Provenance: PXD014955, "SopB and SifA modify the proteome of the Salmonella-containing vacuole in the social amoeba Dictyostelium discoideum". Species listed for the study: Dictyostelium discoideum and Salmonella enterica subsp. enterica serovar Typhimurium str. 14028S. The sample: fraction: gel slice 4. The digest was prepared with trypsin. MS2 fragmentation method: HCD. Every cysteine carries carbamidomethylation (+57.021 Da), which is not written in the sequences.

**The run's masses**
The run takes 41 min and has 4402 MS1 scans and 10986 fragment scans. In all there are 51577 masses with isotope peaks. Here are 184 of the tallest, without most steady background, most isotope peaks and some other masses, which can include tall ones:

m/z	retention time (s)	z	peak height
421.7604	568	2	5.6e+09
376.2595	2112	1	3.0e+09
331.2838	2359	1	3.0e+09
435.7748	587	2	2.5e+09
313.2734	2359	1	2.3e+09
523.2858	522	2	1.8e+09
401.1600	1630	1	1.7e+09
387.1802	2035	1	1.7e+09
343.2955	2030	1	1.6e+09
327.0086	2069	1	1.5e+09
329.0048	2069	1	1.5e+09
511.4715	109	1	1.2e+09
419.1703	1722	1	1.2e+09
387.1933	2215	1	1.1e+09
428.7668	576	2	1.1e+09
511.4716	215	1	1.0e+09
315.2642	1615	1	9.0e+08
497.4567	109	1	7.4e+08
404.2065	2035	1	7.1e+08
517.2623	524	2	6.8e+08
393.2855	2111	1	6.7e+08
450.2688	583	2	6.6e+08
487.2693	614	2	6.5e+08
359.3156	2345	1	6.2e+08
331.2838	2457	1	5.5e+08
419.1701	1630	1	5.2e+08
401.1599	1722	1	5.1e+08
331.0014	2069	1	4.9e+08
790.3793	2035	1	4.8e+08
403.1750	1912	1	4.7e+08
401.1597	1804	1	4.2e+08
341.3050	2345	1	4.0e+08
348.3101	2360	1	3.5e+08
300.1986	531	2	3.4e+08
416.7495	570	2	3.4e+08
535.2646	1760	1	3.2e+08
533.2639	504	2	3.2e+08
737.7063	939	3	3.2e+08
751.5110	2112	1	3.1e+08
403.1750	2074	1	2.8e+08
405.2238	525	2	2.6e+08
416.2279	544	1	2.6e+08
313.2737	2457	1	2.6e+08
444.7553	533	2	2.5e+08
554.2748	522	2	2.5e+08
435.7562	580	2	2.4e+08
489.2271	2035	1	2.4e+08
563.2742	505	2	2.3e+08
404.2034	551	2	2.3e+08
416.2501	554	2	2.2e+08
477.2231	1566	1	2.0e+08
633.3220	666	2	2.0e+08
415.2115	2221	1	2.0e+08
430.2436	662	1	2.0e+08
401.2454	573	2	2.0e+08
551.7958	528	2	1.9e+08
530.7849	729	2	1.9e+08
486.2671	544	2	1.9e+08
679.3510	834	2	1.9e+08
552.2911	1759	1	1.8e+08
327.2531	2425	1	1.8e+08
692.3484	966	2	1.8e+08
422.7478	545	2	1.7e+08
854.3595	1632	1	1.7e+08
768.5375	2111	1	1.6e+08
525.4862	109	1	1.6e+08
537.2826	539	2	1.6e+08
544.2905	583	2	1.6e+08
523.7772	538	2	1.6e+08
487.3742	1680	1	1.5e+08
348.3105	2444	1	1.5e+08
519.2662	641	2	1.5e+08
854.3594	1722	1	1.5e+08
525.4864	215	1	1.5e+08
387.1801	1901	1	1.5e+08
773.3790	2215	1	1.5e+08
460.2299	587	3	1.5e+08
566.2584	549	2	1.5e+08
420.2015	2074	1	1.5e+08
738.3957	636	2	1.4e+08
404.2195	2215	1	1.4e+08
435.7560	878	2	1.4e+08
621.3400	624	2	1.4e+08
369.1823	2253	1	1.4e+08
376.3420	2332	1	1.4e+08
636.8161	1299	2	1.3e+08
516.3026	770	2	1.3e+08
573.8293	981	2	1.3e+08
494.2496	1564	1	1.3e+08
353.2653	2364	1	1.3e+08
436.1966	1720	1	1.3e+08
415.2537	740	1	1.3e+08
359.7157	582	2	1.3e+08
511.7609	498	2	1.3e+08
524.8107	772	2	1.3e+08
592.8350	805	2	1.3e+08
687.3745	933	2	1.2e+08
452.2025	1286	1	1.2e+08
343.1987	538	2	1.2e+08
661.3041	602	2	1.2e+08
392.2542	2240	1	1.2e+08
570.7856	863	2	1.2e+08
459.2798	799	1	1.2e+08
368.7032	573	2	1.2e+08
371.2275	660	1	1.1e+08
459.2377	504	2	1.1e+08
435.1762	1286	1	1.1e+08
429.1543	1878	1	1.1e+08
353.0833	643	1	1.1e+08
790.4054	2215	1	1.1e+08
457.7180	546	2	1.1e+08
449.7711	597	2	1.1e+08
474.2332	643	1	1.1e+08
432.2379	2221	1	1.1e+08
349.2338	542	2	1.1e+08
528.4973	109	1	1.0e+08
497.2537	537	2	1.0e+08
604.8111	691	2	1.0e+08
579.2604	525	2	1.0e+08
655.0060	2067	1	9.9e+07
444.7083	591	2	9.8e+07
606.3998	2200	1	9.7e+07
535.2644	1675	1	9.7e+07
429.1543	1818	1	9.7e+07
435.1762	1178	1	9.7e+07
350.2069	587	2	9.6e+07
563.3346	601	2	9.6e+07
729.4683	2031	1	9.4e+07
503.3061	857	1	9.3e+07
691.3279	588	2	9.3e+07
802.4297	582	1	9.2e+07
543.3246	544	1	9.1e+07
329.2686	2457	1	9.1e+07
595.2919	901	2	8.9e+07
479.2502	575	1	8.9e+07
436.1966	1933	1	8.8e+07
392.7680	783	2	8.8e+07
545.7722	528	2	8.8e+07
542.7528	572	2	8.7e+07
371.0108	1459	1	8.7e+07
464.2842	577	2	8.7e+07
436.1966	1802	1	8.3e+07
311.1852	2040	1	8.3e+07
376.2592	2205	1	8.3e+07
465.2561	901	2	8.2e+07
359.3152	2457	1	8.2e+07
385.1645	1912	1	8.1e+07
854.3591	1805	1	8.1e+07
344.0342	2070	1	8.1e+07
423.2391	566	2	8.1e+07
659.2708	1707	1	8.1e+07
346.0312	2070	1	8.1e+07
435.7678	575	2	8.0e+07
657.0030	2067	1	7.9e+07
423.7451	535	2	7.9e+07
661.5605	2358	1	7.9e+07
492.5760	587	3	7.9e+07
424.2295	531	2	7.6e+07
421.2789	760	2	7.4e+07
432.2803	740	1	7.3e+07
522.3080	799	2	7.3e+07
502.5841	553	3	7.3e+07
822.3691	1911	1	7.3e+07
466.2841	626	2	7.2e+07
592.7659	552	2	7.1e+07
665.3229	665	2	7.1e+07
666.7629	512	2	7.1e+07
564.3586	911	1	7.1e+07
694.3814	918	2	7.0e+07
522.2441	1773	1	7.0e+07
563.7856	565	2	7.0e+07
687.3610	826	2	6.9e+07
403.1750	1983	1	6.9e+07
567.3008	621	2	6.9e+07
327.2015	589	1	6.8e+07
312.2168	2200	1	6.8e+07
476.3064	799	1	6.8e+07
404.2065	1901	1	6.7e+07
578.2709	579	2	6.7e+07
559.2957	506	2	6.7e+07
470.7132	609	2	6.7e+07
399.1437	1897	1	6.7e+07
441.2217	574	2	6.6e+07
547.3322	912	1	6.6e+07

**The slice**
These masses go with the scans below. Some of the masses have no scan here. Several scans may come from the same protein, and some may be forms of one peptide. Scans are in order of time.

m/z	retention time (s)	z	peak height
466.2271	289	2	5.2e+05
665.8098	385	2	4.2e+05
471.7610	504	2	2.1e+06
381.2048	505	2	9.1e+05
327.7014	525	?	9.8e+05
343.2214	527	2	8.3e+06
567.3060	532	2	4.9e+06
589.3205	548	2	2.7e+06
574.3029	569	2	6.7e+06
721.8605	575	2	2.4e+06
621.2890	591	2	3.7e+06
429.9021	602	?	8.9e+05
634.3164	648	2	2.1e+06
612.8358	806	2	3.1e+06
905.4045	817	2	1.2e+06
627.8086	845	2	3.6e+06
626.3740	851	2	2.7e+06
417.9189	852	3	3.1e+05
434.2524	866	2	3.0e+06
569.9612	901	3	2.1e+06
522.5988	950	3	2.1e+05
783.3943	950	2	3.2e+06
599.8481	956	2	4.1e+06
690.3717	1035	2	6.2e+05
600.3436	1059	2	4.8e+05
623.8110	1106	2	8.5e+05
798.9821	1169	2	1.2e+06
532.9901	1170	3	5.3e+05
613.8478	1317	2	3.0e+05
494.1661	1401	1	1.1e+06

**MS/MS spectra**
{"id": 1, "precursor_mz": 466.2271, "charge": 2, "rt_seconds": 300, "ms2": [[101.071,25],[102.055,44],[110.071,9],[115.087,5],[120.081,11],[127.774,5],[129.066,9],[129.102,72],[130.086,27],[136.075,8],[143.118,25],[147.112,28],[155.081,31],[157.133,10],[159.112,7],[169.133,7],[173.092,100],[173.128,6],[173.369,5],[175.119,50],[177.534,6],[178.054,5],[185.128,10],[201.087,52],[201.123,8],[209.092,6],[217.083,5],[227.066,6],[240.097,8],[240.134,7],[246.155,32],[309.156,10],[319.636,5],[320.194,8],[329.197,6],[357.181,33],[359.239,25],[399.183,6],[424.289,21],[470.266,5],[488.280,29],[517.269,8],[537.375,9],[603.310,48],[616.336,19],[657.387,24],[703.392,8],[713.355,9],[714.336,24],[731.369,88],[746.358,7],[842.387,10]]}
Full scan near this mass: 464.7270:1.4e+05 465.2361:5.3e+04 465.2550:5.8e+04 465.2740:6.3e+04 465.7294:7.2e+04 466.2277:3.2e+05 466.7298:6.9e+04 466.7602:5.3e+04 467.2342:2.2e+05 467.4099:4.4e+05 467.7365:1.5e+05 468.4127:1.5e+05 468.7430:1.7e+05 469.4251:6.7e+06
Likeliest peptide: AEQDELAR (confidence 98%)
Source protein: Clustered mitochondria protein homolog (clua, O15818)
Fragment matches: Imm-Q 101.071; Imm-E 102.055; int(LA-28) 157.133; a2 173.092; y1 175.119; int(LA) 185.128; b2 201.087; y2 246.155; y6-18^2+ 357.181; y3 359.239; y4 488.280; y5 603.310; y6-18 713.355; y6-17 714.336; y6 731.369

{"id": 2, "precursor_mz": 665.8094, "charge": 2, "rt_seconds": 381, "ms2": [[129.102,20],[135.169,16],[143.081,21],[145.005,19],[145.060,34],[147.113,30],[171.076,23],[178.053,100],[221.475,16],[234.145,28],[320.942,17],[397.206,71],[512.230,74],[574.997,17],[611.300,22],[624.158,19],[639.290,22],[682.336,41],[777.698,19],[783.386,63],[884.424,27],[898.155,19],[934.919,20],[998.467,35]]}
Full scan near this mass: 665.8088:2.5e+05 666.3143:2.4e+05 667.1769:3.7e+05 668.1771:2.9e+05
Likeliest peptide: SGSTNTTAVDYSK (confidence 99%)
Source protein: Bifunctional protein argC, mitochondrial (argC, Q54M18)
Fragment matches: y1-18 129.102; b2 145.060; y1 147.113; y2 234.145; y3 397.206; y4 512.230; y5 611.300; y6 682.336; y7 783.386; y8 884.424; y9 998.467

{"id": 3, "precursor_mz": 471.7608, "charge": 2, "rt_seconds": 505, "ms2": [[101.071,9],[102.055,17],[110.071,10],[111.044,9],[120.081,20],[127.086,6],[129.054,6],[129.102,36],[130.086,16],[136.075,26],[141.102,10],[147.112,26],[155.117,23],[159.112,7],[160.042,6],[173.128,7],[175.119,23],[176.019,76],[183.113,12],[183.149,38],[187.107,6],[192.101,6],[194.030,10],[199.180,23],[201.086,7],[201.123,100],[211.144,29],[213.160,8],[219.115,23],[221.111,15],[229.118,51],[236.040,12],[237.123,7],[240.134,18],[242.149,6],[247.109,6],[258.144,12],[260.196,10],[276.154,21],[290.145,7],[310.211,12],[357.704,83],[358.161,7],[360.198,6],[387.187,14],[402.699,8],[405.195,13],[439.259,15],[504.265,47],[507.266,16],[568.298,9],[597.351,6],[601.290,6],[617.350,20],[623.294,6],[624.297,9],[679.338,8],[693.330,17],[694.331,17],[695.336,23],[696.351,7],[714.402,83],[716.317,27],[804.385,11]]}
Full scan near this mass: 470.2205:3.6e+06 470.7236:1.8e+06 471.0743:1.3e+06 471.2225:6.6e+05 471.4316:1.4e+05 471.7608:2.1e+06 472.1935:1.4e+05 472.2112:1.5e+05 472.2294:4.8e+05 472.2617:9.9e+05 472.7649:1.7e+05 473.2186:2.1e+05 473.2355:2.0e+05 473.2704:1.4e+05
Likeliest peptide: VEPIVEEK (confidence 95%)
Source protein: AMP-dependent synthetase/ligase domain-containing protein (DDB_G0270106, Q55CD5)
Fragment matches: Imm-E 102.055; y1-18 129.102; y1-17 130.086; y1 147.112; int(PI-28) 183.149; a2 201.123; int(PI) 211.144; int(IV) 213.160; b2 229.118; y2-18 258.144; y2 276.154; int(PIV) 310.211; y6^2+ 357.704; int(VEE) 358.161; y3-18 387.187; y3 405.195; y4 504.265; int(PIVEE) 568.298; y5 617.350; y6 714.402

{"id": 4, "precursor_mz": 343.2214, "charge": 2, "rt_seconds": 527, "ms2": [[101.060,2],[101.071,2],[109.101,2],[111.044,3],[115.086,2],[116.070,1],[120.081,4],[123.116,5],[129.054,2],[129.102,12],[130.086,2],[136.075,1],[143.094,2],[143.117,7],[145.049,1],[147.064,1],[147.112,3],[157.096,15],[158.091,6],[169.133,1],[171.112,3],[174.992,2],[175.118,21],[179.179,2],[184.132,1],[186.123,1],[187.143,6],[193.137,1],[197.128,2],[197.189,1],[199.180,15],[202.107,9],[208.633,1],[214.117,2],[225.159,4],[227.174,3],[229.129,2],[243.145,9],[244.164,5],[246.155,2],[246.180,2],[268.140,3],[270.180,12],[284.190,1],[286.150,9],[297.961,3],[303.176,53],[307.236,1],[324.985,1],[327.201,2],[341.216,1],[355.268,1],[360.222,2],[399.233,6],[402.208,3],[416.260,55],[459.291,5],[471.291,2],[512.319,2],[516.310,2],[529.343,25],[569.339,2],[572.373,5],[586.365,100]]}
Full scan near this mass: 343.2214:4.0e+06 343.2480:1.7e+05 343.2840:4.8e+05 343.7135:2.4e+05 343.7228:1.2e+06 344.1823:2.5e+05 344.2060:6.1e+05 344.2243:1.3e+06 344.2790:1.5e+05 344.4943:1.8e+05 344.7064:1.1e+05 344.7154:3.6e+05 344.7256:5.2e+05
Likeliest peptide: VGLIGAR (confidence 99%)
Source protein: Bifunctional protein argC, mitochondrial (argC, Q54M18)
Fragment matches: a2 129.102; int(GL-28) 143.117; b2 157.096; y1-17 158.091; int(GL) 171.112; y1 175.118; int(LI-28) 199.180; y4^2+ 208.633; int(LI) 227.174; y2-17 229.129; y2 246.155; b3 270.180; y3-17 286.150; y3 303.176; int(GLIG) 341.216; y4-17 399.233; y4 416.260; y5-17 512.319; y5 529.343; y6-17 569.339; y6 586.365

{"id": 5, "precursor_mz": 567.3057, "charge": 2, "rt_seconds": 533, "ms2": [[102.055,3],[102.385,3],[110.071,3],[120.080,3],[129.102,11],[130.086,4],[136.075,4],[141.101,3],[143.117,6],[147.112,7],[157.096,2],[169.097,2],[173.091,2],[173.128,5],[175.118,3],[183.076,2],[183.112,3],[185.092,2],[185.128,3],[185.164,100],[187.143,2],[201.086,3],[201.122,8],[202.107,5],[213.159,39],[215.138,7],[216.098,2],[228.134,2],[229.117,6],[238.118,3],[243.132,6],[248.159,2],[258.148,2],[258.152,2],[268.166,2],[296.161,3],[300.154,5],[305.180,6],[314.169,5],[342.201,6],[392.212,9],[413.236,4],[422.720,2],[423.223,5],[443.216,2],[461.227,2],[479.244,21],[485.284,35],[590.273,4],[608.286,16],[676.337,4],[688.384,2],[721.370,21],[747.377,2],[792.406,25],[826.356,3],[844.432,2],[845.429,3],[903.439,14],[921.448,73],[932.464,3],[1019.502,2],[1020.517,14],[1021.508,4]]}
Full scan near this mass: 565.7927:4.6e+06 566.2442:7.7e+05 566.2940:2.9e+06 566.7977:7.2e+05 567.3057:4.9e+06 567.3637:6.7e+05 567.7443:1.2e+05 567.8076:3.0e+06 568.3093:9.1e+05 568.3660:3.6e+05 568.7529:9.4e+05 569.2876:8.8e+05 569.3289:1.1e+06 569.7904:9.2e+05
Likeliest peptide: IVEALESSGTK (confidence 99%)
Source protein: Bifunctional protein argC, mitochondrial (argC, Q54M18)
Fragment matches: Imm-E 102.055; y1-18 129.102; y1-17 130.086; y1 147.112; int(EA-28) 173.091; int(EA-18) 183.076; int(AL) 185.128; a2 185.164; int(EA) 201.086; int(VE-28) 201.122; b2 213.159; int(LE-28) 215.138; int(VE) 229.117; int(LE) 243.132; y2 248.159; int(EAL-18) 296.161; int(VEA) 300.154; y3 305.180; int(EAL) 314.169; b3 342.201; y4 392.212; b4 413.236; y9^2+ 461.227; y5 479.244; y6-18 590.273; y6 608.286; y7 721.370; y8 792.406; y9-18 903.439; y9 921.448; y10 1020.517

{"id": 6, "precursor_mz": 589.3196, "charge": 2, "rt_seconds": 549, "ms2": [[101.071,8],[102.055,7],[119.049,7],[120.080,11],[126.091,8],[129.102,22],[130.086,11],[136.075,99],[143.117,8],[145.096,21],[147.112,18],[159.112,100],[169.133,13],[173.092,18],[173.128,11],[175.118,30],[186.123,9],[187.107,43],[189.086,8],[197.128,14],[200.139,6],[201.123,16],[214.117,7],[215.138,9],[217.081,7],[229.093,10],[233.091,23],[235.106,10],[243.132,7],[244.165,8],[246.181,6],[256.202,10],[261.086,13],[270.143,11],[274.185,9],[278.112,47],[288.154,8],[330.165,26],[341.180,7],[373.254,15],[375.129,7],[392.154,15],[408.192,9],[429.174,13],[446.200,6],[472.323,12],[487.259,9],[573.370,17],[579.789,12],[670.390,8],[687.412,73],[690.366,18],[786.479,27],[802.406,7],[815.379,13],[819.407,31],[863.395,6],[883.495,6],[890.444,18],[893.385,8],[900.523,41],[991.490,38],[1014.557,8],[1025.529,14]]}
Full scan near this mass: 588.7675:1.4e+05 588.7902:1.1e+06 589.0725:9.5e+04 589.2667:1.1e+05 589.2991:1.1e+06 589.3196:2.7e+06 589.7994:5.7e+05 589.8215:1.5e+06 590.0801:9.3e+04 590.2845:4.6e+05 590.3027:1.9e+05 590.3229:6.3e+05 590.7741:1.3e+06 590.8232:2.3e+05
Likeliest peptide: YNNVNTVVVR (confidence 99%)
Source protein: Isocitrate dehydrogenase [NAD] regulatory subunit A, mitochondrial (idhA, Q55BI2)
Fragment matches: Imm-Y 136.075; y1 175.118; b2-17 261.086; y2 274.185; b2 278.112; y3 373.254; b3-17 375.129; b3 392.154; y4 472.323; y5 573.370; y6-17 670.390; y6 687.412; y7 786.479; y8-17 883.495; y8 900.523; y9 1014.557

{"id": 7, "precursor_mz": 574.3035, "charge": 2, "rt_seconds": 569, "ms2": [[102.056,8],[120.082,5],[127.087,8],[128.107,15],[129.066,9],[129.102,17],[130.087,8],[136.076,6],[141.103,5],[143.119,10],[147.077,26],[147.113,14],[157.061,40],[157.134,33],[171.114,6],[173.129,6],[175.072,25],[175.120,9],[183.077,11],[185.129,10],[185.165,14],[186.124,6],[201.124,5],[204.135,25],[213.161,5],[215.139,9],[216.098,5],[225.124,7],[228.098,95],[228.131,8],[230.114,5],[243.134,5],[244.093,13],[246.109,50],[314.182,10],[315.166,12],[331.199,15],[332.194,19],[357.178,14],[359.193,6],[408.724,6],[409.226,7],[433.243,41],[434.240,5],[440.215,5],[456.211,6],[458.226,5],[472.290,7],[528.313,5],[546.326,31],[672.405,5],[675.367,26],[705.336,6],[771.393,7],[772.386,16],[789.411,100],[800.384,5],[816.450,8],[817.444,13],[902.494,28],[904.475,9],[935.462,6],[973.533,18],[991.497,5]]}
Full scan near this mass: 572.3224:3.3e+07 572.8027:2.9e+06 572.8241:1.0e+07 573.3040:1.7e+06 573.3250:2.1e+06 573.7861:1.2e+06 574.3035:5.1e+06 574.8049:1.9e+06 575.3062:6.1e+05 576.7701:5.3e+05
Likeliest peptide: SSAINELTQGK (confidence 99%)
Source protein: Clustered mitochondria protein homolog (clua, O15818)
Fragment matches: Imm-E 102.056; y1-18 129.102; y1-17 130.087; a2 147.077; y1 147.113; b2-18 157.061; int(AI-28) 157.134; b2 175.072; int(AI) 185.129; y2-18 186.124; y2 204.135; int(LT) 215.139; int(NE-28) 216.098; int(EL-18) 225.124; b3-18 228.098; int(TQ) 230.114; int(EL) 243.134; int(NE) 244.093; b3 246.109; y3-18 314.182; y3-17 315.166; a4 331.199; y3 332.194; int(INE) 357.178; b4 359.193; y4 433.243; b5-17 456.211; int(NELT) 458.226; y5-18 528.313; y5 546.326; y6 675.367; y7-17 772.386; y7 789.411; y8 902.494; y9 973.533

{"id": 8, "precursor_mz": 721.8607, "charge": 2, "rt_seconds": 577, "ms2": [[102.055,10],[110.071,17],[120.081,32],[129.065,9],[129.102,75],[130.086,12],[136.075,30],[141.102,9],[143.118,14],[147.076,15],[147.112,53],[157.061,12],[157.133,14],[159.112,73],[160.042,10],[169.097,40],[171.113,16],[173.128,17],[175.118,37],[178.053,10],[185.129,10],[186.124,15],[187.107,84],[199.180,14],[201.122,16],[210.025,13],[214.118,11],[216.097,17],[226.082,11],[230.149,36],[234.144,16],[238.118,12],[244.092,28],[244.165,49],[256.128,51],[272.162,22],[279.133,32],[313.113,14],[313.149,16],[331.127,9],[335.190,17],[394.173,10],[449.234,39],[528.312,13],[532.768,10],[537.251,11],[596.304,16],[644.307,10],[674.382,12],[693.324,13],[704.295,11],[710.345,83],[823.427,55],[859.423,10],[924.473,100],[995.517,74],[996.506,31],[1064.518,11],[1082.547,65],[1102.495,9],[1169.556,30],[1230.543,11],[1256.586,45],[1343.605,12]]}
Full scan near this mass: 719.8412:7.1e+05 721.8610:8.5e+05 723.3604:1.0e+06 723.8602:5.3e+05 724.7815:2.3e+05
Likeliest peptide: VSSSSATINFNTSK (confidence 99%)
Source protein: Bifunctional protein argC, mitochondrial (argC, Q54M18)
Fragment matches: Imm-F 120.081; y1-18 129.102; y1-17 130.086; y1 147.112; a2 159.112; b2-18 169.097; b2 187.107; int(NT) 216.097; y2 234.144; b3-18 256.128; y3 335.190; y4 449.234; y10-18^2+ 532.768; y5 596.304; y6-17 693.324; y6 710.345; y7 823.427; y8 924.473; y9 995.517; y10 1082.547

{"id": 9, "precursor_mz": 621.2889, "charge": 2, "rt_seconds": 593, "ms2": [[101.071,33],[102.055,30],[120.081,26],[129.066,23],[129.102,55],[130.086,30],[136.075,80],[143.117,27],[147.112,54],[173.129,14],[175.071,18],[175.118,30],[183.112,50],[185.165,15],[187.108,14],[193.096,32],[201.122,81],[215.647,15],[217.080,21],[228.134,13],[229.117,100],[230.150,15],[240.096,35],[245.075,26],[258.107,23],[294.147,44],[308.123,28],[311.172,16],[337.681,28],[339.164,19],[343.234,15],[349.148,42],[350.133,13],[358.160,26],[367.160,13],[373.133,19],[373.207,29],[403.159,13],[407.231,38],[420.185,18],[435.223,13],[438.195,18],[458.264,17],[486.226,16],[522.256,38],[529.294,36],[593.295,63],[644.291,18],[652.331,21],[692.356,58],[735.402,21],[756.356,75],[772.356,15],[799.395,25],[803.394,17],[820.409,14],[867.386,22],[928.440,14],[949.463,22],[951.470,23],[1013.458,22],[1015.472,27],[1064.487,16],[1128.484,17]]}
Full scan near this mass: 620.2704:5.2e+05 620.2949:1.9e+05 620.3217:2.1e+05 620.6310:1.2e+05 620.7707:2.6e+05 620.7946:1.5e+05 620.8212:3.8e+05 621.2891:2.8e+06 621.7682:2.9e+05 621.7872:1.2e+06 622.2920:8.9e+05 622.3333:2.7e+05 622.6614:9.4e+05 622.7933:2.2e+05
Likeliest peptide: LDEQYADLM[Oxidation]K (confidence 99%)
Source protein: Bifunctional protein argC, mitochondrial (argC, Q54M18)
Fragment matches: Imm-Q 101.071; Imm-E 102.055; y1-18 129.102; y1-17 130.086; Imm-Y 136.075; y1 147.112; a2 201.122; b2 229.117; y2-64 230.150; y2 294.147; y3-64 343.234; int(YAD) 350.133; b3 358.160; int(DEQ) 373.133; y3 407.231; y4 522.256; y5-64 529.294; y5 593.295; y6-64 692.356; y6 756.356; y7-17 867.386; y8-64 949.463; y8 1013.458; y9-64 1064.487; y9 1128.484
Further peaks fit a co-eluting peptide: GAVSEFTSAM[Oxidation]VK (2+, m/z 621.81): b2 129.066; b3 228.134; y6 652.331; y7 799.395; y8 928.440; y9 1015.472

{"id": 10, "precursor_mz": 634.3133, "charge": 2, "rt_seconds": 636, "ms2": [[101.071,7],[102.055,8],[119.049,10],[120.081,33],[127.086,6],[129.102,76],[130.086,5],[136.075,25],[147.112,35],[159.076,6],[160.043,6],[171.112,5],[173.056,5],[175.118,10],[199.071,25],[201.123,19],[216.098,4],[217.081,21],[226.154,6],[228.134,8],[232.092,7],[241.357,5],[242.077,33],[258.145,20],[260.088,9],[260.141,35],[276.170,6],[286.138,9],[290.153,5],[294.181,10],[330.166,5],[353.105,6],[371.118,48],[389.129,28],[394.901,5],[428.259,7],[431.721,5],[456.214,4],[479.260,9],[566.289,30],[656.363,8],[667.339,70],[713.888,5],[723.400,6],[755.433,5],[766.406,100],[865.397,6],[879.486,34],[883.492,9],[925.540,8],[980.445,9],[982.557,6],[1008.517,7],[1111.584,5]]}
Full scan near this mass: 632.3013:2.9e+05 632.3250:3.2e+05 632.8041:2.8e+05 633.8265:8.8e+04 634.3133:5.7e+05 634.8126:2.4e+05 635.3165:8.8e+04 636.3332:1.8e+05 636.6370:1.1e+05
Likeliest peptide: DGSEIVTSGQFK (confidence 99%)
Source protein: DUF4460 domain-containing protein (DDB_G0278925, Q54XH7)
Fragment matches: Imm-Q 101.071; Imm-E 102.055; Imm-F 120.081; y1-18 129.102; y1-17 130.086; y1 147.112; b2 173.056; int(SE-18) 199.071; int(VT) 201.123; int(SE) 217.081; a3 232.092; b3-18 242.077; b3 260.088; y2-18 276.170; y2 294.181; int(SEI) 330.166; b4-18 371.118; b4 389.129; y4 479.260; y5 566.289; y6 667.339; y7 766.406; y8 879.486

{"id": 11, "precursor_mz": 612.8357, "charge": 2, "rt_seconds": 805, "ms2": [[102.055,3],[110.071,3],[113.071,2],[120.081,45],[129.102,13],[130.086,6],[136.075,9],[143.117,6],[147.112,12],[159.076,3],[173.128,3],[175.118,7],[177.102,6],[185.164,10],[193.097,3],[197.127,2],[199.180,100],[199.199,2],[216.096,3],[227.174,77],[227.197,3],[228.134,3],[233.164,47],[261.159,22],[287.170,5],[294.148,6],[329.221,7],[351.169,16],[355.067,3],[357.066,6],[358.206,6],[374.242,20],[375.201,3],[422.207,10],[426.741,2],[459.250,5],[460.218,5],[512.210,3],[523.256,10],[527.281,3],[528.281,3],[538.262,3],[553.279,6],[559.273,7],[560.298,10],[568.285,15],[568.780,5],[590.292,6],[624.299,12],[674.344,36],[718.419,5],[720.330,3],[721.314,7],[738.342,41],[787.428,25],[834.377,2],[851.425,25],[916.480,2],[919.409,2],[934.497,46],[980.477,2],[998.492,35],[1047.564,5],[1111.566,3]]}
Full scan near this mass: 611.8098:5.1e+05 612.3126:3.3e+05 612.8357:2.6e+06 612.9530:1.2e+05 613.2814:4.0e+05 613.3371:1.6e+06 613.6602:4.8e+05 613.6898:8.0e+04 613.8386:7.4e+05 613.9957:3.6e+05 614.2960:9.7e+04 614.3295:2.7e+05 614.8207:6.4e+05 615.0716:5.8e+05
Likeliest peptide: ILFINTTAGM[Oxidation]K (confidence 99%)
Source protein: Bifunctional protein argC, mitochondrial (argC, Q54M18)
Fragment matches: Imm-F 120.081; y1-18 129.102; y1-17 130.086; y1 147.112; a2 199.180; int(NT) 216.096; b2 227.174; int(IN) 228.134; int(LF-28) 233.164; int(LF) 261.159; y3-64 287.170; y2 294.148; y3 351.169; y4-64 358.206; b3 374.242; int(FIN) 375.201; y4 422.207; y5 523.256; y6-64 560.298; y6 624.299; y7-64 674.344; y7-18 720.330; y7-17 721.314; y7 738.342; y8-64 787.428; y8 851.425; y9-64 934.497; y9-18 980.477; y9 998.492

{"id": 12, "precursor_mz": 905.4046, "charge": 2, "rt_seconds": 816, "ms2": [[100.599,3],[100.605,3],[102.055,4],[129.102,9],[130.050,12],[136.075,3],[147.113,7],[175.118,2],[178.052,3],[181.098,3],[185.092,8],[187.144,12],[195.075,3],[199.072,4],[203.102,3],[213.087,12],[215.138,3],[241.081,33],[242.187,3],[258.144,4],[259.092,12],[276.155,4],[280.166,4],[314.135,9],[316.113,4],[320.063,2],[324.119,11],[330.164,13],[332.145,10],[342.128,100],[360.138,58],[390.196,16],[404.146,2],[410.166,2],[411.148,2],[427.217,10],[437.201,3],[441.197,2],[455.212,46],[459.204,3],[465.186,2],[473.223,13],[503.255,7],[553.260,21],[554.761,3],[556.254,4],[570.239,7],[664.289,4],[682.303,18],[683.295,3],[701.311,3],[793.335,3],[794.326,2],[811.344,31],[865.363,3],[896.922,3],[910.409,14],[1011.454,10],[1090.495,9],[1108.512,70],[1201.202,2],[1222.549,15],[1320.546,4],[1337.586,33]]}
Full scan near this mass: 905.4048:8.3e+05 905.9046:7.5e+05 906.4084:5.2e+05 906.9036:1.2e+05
Likeliest peptide: [Acetyl]-SETIDNPTVEEYNEK (confidence 99%)
Source protein: Clustered mitochondria protein homolog (clua, O15818)
Fragment matches: a1 102.055; y1-18 129.102; b1 130.050; Imm-Y 136.075; y1 147.113; int(TI-28) 187.144; int(TI) 215.138; b2-18 241.081; y2-18 258.144; b2 259.092; y2 276.155; int(TID) 330.164; a3 332.145; b3-18 342.128; b3 360.138; y3 390.196; int(PTVE) 427.217; b4-18 455.212; int(ETID) 459.204; b4 473.223; y4 553.260; y9^2+ 554.761; b5-18 570.239; y5-18 664.289; y5 682.303; y6-18 793.335; y6-17 794.326; y6 811.344; y7 910.409; y8 1011.454; y9-18 1090.495; y9 1108.512; y10 1222.549; y11-17 1320.546; y11 1337.586

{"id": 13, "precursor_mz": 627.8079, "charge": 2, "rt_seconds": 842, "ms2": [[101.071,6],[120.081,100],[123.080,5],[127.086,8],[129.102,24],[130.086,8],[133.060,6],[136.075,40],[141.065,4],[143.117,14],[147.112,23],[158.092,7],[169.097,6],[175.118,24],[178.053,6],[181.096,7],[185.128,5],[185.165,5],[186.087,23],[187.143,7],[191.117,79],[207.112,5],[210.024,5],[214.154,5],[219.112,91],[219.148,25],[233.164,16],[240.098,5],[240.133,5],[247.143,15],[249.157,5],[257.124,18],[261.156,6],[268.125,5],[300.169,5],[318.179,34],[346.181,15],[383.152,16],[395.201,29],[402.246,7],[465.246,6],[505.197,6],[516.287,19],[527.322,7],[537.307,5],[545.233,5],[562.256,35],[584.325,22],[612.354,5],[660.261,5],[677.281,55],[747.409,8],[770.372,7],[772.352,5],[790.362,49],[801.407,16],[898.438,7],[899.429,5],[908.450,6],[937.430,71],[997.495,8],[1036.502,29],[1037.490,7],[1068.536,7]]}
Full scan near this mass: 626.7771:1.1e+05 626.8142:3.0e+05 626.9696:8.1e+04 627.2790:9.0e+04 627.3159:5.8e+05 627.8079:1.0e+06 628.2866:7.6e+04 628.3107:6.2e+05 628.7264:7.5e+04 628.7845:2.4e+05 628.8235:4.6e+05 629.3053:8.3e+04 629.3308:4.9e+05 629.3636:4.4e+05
Likeliest peptide: AFVFIDSEGNR (confidence 99%)
Source protein: Neutral ceramidase A (dcd2A, Q54BK2)
Fragment matches: Imm-F 120.081; y1-17 158.092; y1 175.118; a2 191.117; b2 219.112; int(FV-28) 219.148; int(FI-28) 233.164; int(FV) 247.143; int(FI) 261.156; b3-18 300.169; b3 318.179; y3 346.181; b4 465.246; y5-17 545.233; y5 562.256; y6-17 660.261; y6 677.281; y7-18 772.352; y7 790.362; y8 937.430; y9 1036.502

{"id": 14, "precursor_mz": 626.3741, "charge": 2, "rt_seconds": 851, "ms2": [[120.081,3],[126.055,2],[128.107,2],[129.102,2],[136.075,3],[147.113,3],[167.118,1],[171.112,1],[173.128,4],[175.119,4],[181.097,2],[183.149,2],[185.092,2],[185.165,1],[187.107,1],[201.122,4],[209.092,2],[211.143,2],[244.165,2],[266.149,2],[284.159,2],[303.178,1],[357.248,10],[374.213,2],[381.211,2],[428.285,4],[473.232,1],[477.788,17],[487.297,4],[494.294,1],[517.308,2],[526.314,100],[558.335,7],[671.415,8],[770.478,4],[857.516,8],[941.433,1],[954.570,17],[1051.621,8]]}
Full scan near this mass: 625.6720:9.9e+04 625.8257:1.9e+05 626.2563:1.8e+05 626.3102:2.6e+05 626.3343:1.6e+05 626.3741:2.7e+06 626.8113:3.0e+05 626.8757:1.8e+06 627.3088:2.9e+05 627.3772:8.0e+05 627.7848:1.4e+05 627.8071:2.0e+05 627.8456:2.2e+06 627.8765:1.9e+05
Likeliest peptide: VTPPSVLAIAQR (confidence 99%)
Source protein: Bifunctional protein argC, mitochondrial (argC, Q54M18)
Fragment matches: a2 173.128; y1 175.119; int(PS) 185.092; int(SV) 187.107; b2 201.122; int(PSV-18) 266.149; int(PSV) 284.159; y2 303.178; y3 374.213; int(PPSV) 381.211; y9^2+ 477.788; y4 487.297; int(PPSVL) 494.294; y10-18^2+ 517.308; y10^2+ 526.314; y5 558.335; y6 671.415; y7 770.478; y8 857.516; y9 954.570; y10 1051.621

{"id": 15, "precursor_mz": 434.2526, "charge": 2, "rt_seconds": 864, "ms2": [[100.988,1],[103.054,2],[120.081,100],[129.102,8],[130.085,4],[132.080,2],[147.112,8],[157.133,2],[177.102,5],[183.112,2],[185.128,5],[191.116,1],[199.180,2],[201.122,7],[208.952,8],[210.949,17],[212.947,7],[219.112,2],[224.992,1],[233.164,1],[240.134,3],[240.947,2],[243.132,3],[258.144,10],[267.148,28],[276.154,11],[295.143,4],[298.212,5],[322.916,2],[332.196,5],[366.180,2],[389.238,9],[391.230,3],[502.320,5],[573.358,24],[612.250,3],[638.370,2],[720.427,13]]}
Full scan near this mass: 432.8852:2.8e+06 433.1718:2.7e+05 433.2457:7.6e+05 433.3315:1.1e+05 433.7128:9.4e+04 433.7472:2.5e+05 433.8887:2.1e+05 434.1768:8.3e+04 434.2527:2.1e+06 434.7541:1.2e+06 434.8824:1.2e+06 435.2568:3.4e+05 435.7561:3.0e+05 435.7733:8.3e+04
Likeliest peptide: FFALIEK (confidence 99%)
Source protein: Bifunctional protein argC, mitochondrial (argC, Q54M18)
Fragment matches: Imm-F 120.081; y1-18 129.102; y1-17 130.085; y1 147.112; int(AL-28) 157.133; int(AL) 185.128; int(FA-28) 191.116; int(FA) 219.112; int(IE) 243.132; y2-18 258.144; a2 267.148; y2 276.154; b2 295.143; int(ALI) 298.212; int(FAL) 332.196; b3 366.180; y3 389.238; y4 502.320; y5 573.358; y6 720.427

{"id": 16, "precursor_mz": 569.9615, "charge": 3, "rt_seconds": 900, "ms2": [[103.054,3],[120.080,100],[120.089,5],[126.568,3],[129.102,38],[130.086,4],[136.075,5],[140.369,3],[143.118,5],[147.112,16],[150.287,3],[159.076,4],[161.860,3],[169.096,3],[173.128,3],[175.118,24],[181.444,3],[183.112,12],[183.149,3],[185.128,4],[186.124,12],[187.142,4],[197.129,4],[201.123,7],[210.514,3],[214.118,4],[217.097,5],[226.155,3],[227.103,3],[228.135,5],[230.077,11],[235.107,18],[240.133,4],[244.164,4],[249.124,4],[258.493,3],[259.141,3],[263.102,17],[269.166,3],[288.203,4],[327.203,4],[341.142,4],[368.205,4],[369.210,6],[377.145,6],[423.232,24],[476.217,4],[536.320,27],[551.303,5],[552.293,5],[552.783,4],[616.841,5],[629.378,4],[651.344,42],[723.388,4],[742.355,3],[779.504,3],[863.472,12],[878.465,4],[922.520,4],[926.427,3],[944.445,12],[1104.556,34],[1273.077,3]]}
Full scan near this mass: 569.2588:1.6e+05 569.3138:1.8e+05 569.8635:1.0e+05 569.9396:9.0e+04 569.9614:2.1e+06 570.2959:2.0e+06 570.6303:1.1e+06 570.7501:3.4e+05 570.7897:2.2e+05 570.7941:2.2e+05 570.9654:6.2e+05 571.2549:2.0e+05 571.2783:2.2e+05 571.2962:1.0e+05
Likeliest peptide: FDNVKPENIDIFTR (confidence 99%)
Source protein: Bifunctional protein argC, mitochondrial (argC, Q54M18)
Fragment matches: Imm-F 120.080; y1 175.118; int(NV-28) 186.124; int(NV) 214.118; int(KP) 226.155; int(PE) 227.103; int(NI) 228.135; int(DN) 230.077; a2 235.107; int(FT) 249.124; y2-17 259.141; b2 263.102; int(PEN) 341.142; b3 377.145; y3 423.232; b4 476.217; y4 536.320; y9^2+ 552.783; y10^2+ 616.841; y5 651.344; y12^2+ 723.388; y7 878.465; b8-18 926.427; b8 944.445; y9 1104.556

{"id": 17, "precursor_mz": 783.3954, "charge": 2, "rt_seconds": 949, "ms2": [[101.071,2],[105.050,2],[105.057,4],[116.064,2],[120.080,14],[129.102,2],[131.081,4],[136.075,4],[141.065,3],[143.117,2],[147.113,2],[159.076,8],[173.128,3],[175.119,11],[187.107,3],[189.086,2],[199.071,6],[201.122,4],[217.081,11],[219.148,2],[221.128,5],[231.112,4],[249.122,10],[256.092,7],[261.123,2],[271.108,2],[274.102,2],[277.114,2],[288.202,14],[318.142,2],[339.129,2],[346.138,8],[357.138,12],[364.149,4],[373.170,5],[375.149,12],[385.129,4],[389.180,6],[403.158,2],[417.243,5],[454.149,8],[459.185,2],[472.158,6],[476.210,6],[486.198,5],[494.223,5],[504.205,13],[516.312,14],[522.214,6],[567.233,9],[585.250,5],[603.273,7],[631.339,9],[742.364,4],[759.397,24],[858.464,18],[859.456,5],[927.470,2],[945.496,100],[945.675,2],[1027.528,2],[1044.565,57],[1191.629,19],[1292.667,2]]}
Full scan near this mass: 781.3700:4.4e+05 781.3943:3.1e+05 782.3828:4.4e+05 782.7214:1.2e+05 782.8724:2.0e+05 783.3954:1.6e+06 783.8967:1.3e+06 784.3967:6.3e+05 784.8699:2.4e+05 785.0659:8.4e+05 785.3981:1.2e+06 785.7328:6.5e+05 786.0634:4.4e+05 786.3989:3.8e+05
Likeliest peptide: GTDTFVSVQDVELR (confidence 99%)
Source protein: Clustered mitochondria protein homolog (clua, O15818)
Fragment matches: Imm-Q 101.071; Imm-F 120.080; a2 131.081; b2-18 141.065; b2 159.076; y1 175.119; int(VS) 187.107; int(TD-28) 189.086; int(TD-18) 199.071; int(TD) 217.081; int(TF-28) 221.128; int(TF-18) 231.112; int(TF) 249.122; b3-18 256.092; b3 274.102; y2 288.202; int(DTF-18) 346.138; b4-18 357.138; int(DTF) 364.149; b4 375.149; y3 417.243; a5 494.223; b5-18 504.205; y4 516.312; b5 522.214; b6-18 603.273; y5 631.339; y6-17 742.364; y6 759.397; y7 858.464; y8 945.496; y9-17 1027.528; y9 1044.565; y10 1191.629

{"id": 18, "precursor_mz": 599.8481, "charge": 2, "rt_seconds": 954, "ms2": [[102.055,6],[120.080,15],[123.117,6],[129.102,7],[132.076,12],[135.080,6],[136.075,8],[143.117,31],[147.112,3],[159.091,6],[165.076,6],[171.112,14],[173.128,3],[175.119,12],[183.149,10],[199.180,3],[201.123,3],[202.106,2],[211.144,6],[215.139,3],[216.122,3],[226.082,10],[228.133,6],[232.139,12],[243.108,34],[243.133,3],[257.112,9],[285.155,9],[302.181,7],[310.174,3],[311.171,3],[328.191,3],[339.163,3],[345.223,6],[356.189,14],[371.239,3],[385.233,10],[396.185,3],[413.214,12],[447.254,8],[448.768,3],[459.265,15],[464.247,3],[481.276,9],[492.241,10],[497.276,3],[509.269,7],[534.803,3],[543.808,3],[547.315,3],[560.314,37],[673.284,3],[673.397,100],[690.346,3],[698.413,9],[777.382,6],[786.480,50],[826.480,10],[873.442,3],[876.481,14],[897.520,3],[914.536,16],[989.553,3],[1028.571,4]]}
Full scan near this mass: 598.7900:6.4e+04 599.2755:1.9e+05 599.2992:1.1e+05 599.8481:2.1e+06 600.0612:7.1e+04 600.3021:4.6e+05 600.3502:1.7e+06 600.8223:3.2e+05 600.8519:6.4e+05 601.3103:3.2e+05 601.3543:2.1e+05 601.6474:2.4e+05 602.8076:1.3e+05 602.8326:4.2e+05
Likeliest peptide: GLNQILTNIGR (confidence 99%)
Source protein: Clustered mitochondria protein homolog (clua, O15818)
Fragment matches: a2 143.117; b2 171.112; y1 175.119; int(LT) 215.139; int(LN) 228.133; y2 232.139; int(NQ) 243.108; b3 285.155; y3 345.223; int(LNQ) 356.189; y7-17^2+ 385.233; b4-17 396.185; b4 413.214; y8-18^2+ 448.768; y4 459.265; b5-17 509.269; y5 560.314; y6 673.397; y7 786.480; y8-17 897.520; y8 914.536; y9 1028.571

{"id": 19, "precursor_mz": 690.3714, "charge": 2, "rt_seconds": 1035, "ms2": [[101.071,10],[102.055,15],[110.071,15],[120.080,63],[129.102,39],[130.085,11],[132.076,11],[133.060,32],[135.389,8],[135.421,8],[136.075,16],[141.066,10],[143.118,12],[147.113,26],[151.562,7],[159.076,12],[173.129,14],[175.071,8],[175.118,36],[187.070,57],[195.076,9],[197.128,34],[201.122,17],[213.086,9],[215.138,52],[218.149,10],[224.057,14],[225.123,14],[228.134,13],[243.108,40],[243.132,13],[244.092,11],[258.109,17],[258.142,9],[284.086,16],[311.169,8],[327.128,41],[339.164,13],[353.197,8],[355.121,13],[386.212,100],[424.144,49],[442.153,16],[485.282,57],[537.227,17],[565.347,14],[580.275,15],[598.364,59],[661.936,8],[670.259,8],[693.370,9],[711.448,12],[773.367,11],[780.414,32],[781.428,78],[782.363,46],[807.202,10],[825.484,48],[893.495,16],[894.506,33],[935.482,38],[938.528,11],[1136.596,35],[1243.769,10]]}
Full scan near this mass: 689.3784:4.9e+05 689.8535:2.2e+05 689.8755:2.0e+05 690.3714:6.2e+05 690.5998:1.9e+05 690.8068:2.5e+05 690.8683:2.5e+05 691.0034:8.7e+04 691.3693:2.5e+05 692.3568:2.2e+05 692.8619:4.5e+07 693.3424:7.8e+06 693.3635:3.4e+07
Likeliest peptide: [Gln->pyro-Glu]-QGDASINIIVPNR (confidence 90%)
Source protein: IPT/TIG domain-containing protein (DDB_G0269740, Q55D91)
Fragment matches: Imm-Q 101.071; a2 141.066; y1 175.118; int(GDA) 244.092; b3 284.086; int(VPN) 311.169; a4 327.128; b4 355.121; y3 386.212; b5-18 424.144; b5 442.153; y4 485.282; b6-18 537.227; y5 598.364; y6 711.448; b8 782.363; y7 825.484

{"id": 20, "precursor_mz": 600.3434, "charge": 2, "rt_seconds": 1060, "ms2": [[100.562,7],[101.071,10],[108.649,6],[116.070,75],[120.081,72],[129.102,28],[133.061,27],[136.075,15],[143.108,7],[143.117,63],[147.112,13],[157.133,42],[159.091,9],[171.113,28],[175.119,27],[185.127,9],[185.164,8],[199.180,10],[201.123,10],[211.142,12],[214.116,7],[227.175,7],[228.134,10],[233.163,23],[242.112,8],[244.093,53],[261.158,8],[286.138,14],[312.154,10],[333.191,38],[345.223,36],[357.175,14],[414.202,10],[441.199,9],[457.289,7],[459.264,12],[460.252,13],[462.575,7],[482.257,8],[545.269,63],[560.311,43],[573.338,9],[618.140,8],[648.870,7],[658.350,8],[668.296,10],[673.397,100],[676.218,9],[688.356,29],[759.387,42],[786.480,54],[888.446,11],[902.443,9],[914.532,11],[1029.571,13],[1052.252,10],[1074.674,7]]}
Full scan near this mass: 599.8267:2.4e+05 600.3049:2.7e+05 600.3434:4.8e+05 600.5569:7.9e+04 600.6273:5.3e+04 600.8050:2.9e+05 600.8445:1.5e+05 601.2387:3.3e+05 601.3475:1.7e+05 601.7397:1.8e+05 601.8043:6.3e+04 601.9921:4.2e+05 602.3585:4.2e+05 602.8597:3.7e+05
Relative to scan 18, the neutral mass is about 0.99 Da heavier. Recurring here: scan 18's b2, y1, y3, y4, y5, y6, y7 and y8. Moved by the same mass: scan 18's b3 to 286.138, b4 to 414.202, y9 to 1029.571.
Likeliest peptide: GLN[Deamidated]QILTNIGR (confidence 99%)
Source protein: Clustered mitochondria protein homolog (clua, O15818)
Fragment matches: Imm-Q 101.071; a2 143.117; b2 171.113; y1 175.119; b3 286.138; y3 345.223; int(LN[Deamidated]Q) 357.175; b4 414.202; y4 459.264; y5 560.311; y6 673.397; y7 786.480; y8 914.532; y9 1029.571

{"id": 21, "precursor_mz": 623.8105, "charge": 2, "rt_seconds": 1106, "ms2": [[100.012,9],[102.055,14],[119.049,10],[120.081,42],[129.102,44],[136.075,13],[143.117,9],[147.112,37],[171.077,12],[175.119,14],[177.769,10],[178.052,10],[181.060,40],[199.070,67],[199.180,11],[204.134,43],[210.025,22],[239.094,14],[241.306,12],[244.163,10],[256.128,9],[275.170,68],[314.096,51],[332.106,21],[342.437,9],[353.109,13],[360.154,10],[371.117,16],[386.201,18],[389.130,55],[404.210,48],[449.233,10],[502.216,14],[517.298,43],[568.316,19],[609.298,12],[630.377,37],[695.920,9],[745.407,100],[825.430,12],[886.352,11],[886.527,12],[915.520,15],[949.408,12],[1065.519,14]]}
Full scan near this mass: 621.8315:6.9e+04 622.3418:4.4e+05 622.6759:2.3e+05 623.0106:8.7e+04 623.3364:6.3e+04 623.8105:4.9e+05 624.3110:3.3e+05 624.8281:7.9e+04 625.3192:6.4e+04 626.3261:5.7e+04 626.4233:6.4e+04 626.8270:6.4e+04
Likeliest peptide: [Formyl]-STDGLDLLEAGK (confidence 90%)
Source protein: Clustered mitochondria protein homolog (clua, O15818)
Fragment matches: Imm-E 102.055; y1-18 129.102; y1 147.112; b2-18 199.070; y2 204.134; y3 275.170; b3-18 314.096; b3 332.106; b4-18 371.117; y4-18 386.201; b4 389.130; y4 404.210; b5 502.216; y5 517.298; y6 630.377; y7 745.407; y9 915.520

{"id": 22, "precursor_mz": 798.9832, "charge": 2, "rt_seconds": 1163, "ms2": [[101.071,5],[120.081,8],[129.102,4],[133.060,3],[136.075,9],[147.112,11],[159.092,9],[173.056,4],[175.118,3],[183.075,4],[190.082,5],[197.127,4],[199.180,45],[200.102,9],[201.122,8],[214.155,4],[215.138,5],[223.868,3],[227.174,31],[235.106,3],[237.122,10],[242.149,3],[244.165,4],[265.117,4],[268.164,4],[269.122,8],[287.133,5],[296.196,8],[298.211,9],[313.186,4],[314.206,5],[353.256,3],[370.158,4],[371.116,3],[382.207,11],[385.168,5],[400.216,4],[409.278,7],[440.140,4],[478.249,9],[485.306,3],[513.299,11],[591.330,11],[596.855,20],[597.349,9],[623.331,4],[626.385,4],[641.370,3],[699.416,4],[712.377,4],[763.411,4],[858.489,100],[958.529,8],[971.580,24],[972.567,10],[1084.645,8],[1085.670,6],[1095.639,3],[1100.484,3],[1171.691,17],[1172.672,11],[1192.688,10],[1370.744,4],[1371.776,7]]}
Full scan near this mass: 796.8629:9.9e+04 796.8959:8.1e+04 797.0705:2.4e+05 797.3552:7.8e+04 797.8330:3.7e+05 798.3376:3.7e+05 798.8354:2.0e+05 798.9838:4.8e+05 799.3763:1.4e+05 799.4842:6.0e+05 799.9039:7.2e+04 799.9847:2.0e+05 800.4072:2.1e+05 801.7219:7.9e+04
Likeliest peptide: IIAQSLIPGILTTEK (confidence 99%)
Source protein: Clustered mitochondria protein homolog (clua, O15818)
Fragment matches: Imm-Q 101.071; y1-18 129.102; y1 147.112; int(LT-18) 197.127; a2 199.180; int(AQ) 200.102; int(SL) 201.122; int(LT) 215.138; b2 227.174; int(IPG) 268.164; int(AQS-18) 269.122; int(AQS) 287.133; int(SLI-18) 296.196; b3 298.211; int(IAQ) 313.186; int(SLI) 314.206; int(IAQS) 400.216; y4 478.249; a5 485.306; b5 513.299; y5 591.330; b6 626.385; y12-18^2+ 641.370; y8 858.489; y9 971.580; y10 1084.645; y11 1171.691

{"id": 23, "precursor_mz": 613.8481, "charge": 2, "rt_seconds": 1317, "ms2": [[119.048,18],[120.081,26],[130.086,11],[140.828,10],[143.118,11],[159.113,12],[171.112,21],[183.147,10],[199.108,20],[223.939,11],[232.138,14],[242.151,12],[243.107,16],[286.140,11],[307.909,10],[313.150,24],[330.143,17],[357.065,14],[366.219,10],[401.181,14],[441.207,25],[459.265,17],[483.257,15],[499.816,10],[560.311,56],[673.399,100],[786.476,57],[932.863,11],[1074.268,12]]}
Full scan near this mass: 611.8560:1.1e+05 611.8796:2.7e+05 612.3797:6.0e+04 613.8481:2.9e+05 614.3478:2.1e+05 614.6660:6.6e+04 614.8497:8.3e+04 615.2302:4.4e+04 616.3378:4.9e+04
Against scan 18, this peptide measures about 28.00 Da heavier. The peaks in common include scan 18's y2, y4, y5, y6 and y7. Shifted by that mass: scan 18's b2 to 199.108, b3 to 313.150, b4 to 441.207.
Likeliest peptide: [Formyl]-GLNQILTNIGR (confidence 85%)
Source protein: Clustered mitochondria protein homolog (clua, O15818)
Fragment matches: a2 171.112; b2 199.108; y2 232.138; int(NQ) 243.107; b3 313.150; b4 441.207; y4 459.265; y5 560.311; y6 673.399; y7 786.476

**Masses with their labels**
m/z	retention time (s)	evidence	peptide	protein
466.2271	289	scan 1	AEQDELAR	clua
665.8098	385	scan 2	SGSTNTTAVDYSK	argC
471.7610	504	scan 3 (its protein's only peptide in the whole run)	VEPIVEEK	AMP-dependent synthetase/ligase domain-containing protein (Q55CD5) (rests on one peptide)
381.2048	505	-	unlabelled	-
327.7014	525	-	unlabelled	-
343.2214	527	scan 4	VGLIGAR	argC
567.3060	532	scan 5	IVEALESSGTK	argC
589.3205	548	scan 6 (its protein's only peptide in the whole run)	YNNVNTVVVR	idhA (rests on one peptide)
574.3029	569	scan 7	SSAINELTQGK	clua
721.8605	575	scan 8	VSSSSATINFNTSK	argC
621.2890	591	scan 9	LDEQYADLM[Oxidation]K	argC
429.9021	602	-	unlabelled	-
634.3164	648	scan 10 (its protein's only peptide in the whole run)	DGSEIVTSGQFK	DUF4460 domain-containing protein (Q54XH7) (rests on one peptide)
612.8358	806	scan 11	ILFINTTAGM[Oxidation]K	argC
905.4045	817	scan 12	[Acetyl]-SETIDNPTVEEYNEK	clua
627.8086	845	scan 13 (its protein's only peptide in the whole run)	AFVFIDSEGNR	dcd2A (rests on one peptide)
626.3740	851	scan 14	VTPPSVLAIAQR	argC
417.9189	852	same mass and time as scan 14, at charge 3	VTPPSVLAIAQR	argC
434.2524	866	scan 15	FFALIEK	argC
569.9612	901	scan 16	FDNVKPENIDIFTR	argC
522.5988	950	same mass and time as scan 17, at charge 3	GTDTFVSVQDVELR	clua
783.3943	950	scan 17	GTDTFVSVQDVELR	clua
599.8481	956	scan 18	GLNQILTNIGR	clua
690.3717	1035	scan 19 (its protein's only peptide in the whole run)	[Gln->pyro-Glu]-QGDASINIIVPNR	IPT/TIG domain-containing protein (Q55D91) (rests on one peptide)
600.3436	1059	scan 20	GLN[Deamidated]QILTNIGR	clua
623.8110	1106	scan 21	[Formyl]-STDGLDLLEAGK	clua
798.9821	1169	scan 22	IIAQSLIPGILTTEK	clua
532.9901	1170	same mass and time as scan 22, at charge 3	IIAQSLIPGILTTEK	clua
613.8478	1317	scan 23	[Formyl]-GLNQILTNIGR	clua
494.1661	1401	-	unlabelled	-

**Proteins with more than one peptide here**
- Scans 1, 7, 12, 17, 18, 20, 21, 22 and 23: 7 peptides of Clustered mitochondria protein homolog (clua, O15818). These scans cover residues 2-16, 348-358, 388-401, 532-546, 868-878, 952-963 and 1192-1199 of its 1320 residues.
- Scans 2, 4, 5, 8, 9, 11, 14, 15 and 16: 9 peptides of Bifunctional protein argC, mitochondrial (argC, Q54M18). These scans cover residues 65-91, 161-172, 181-191, 268-278, 290-299, 368-374, 533-539 and 584-597 of its 847 residues.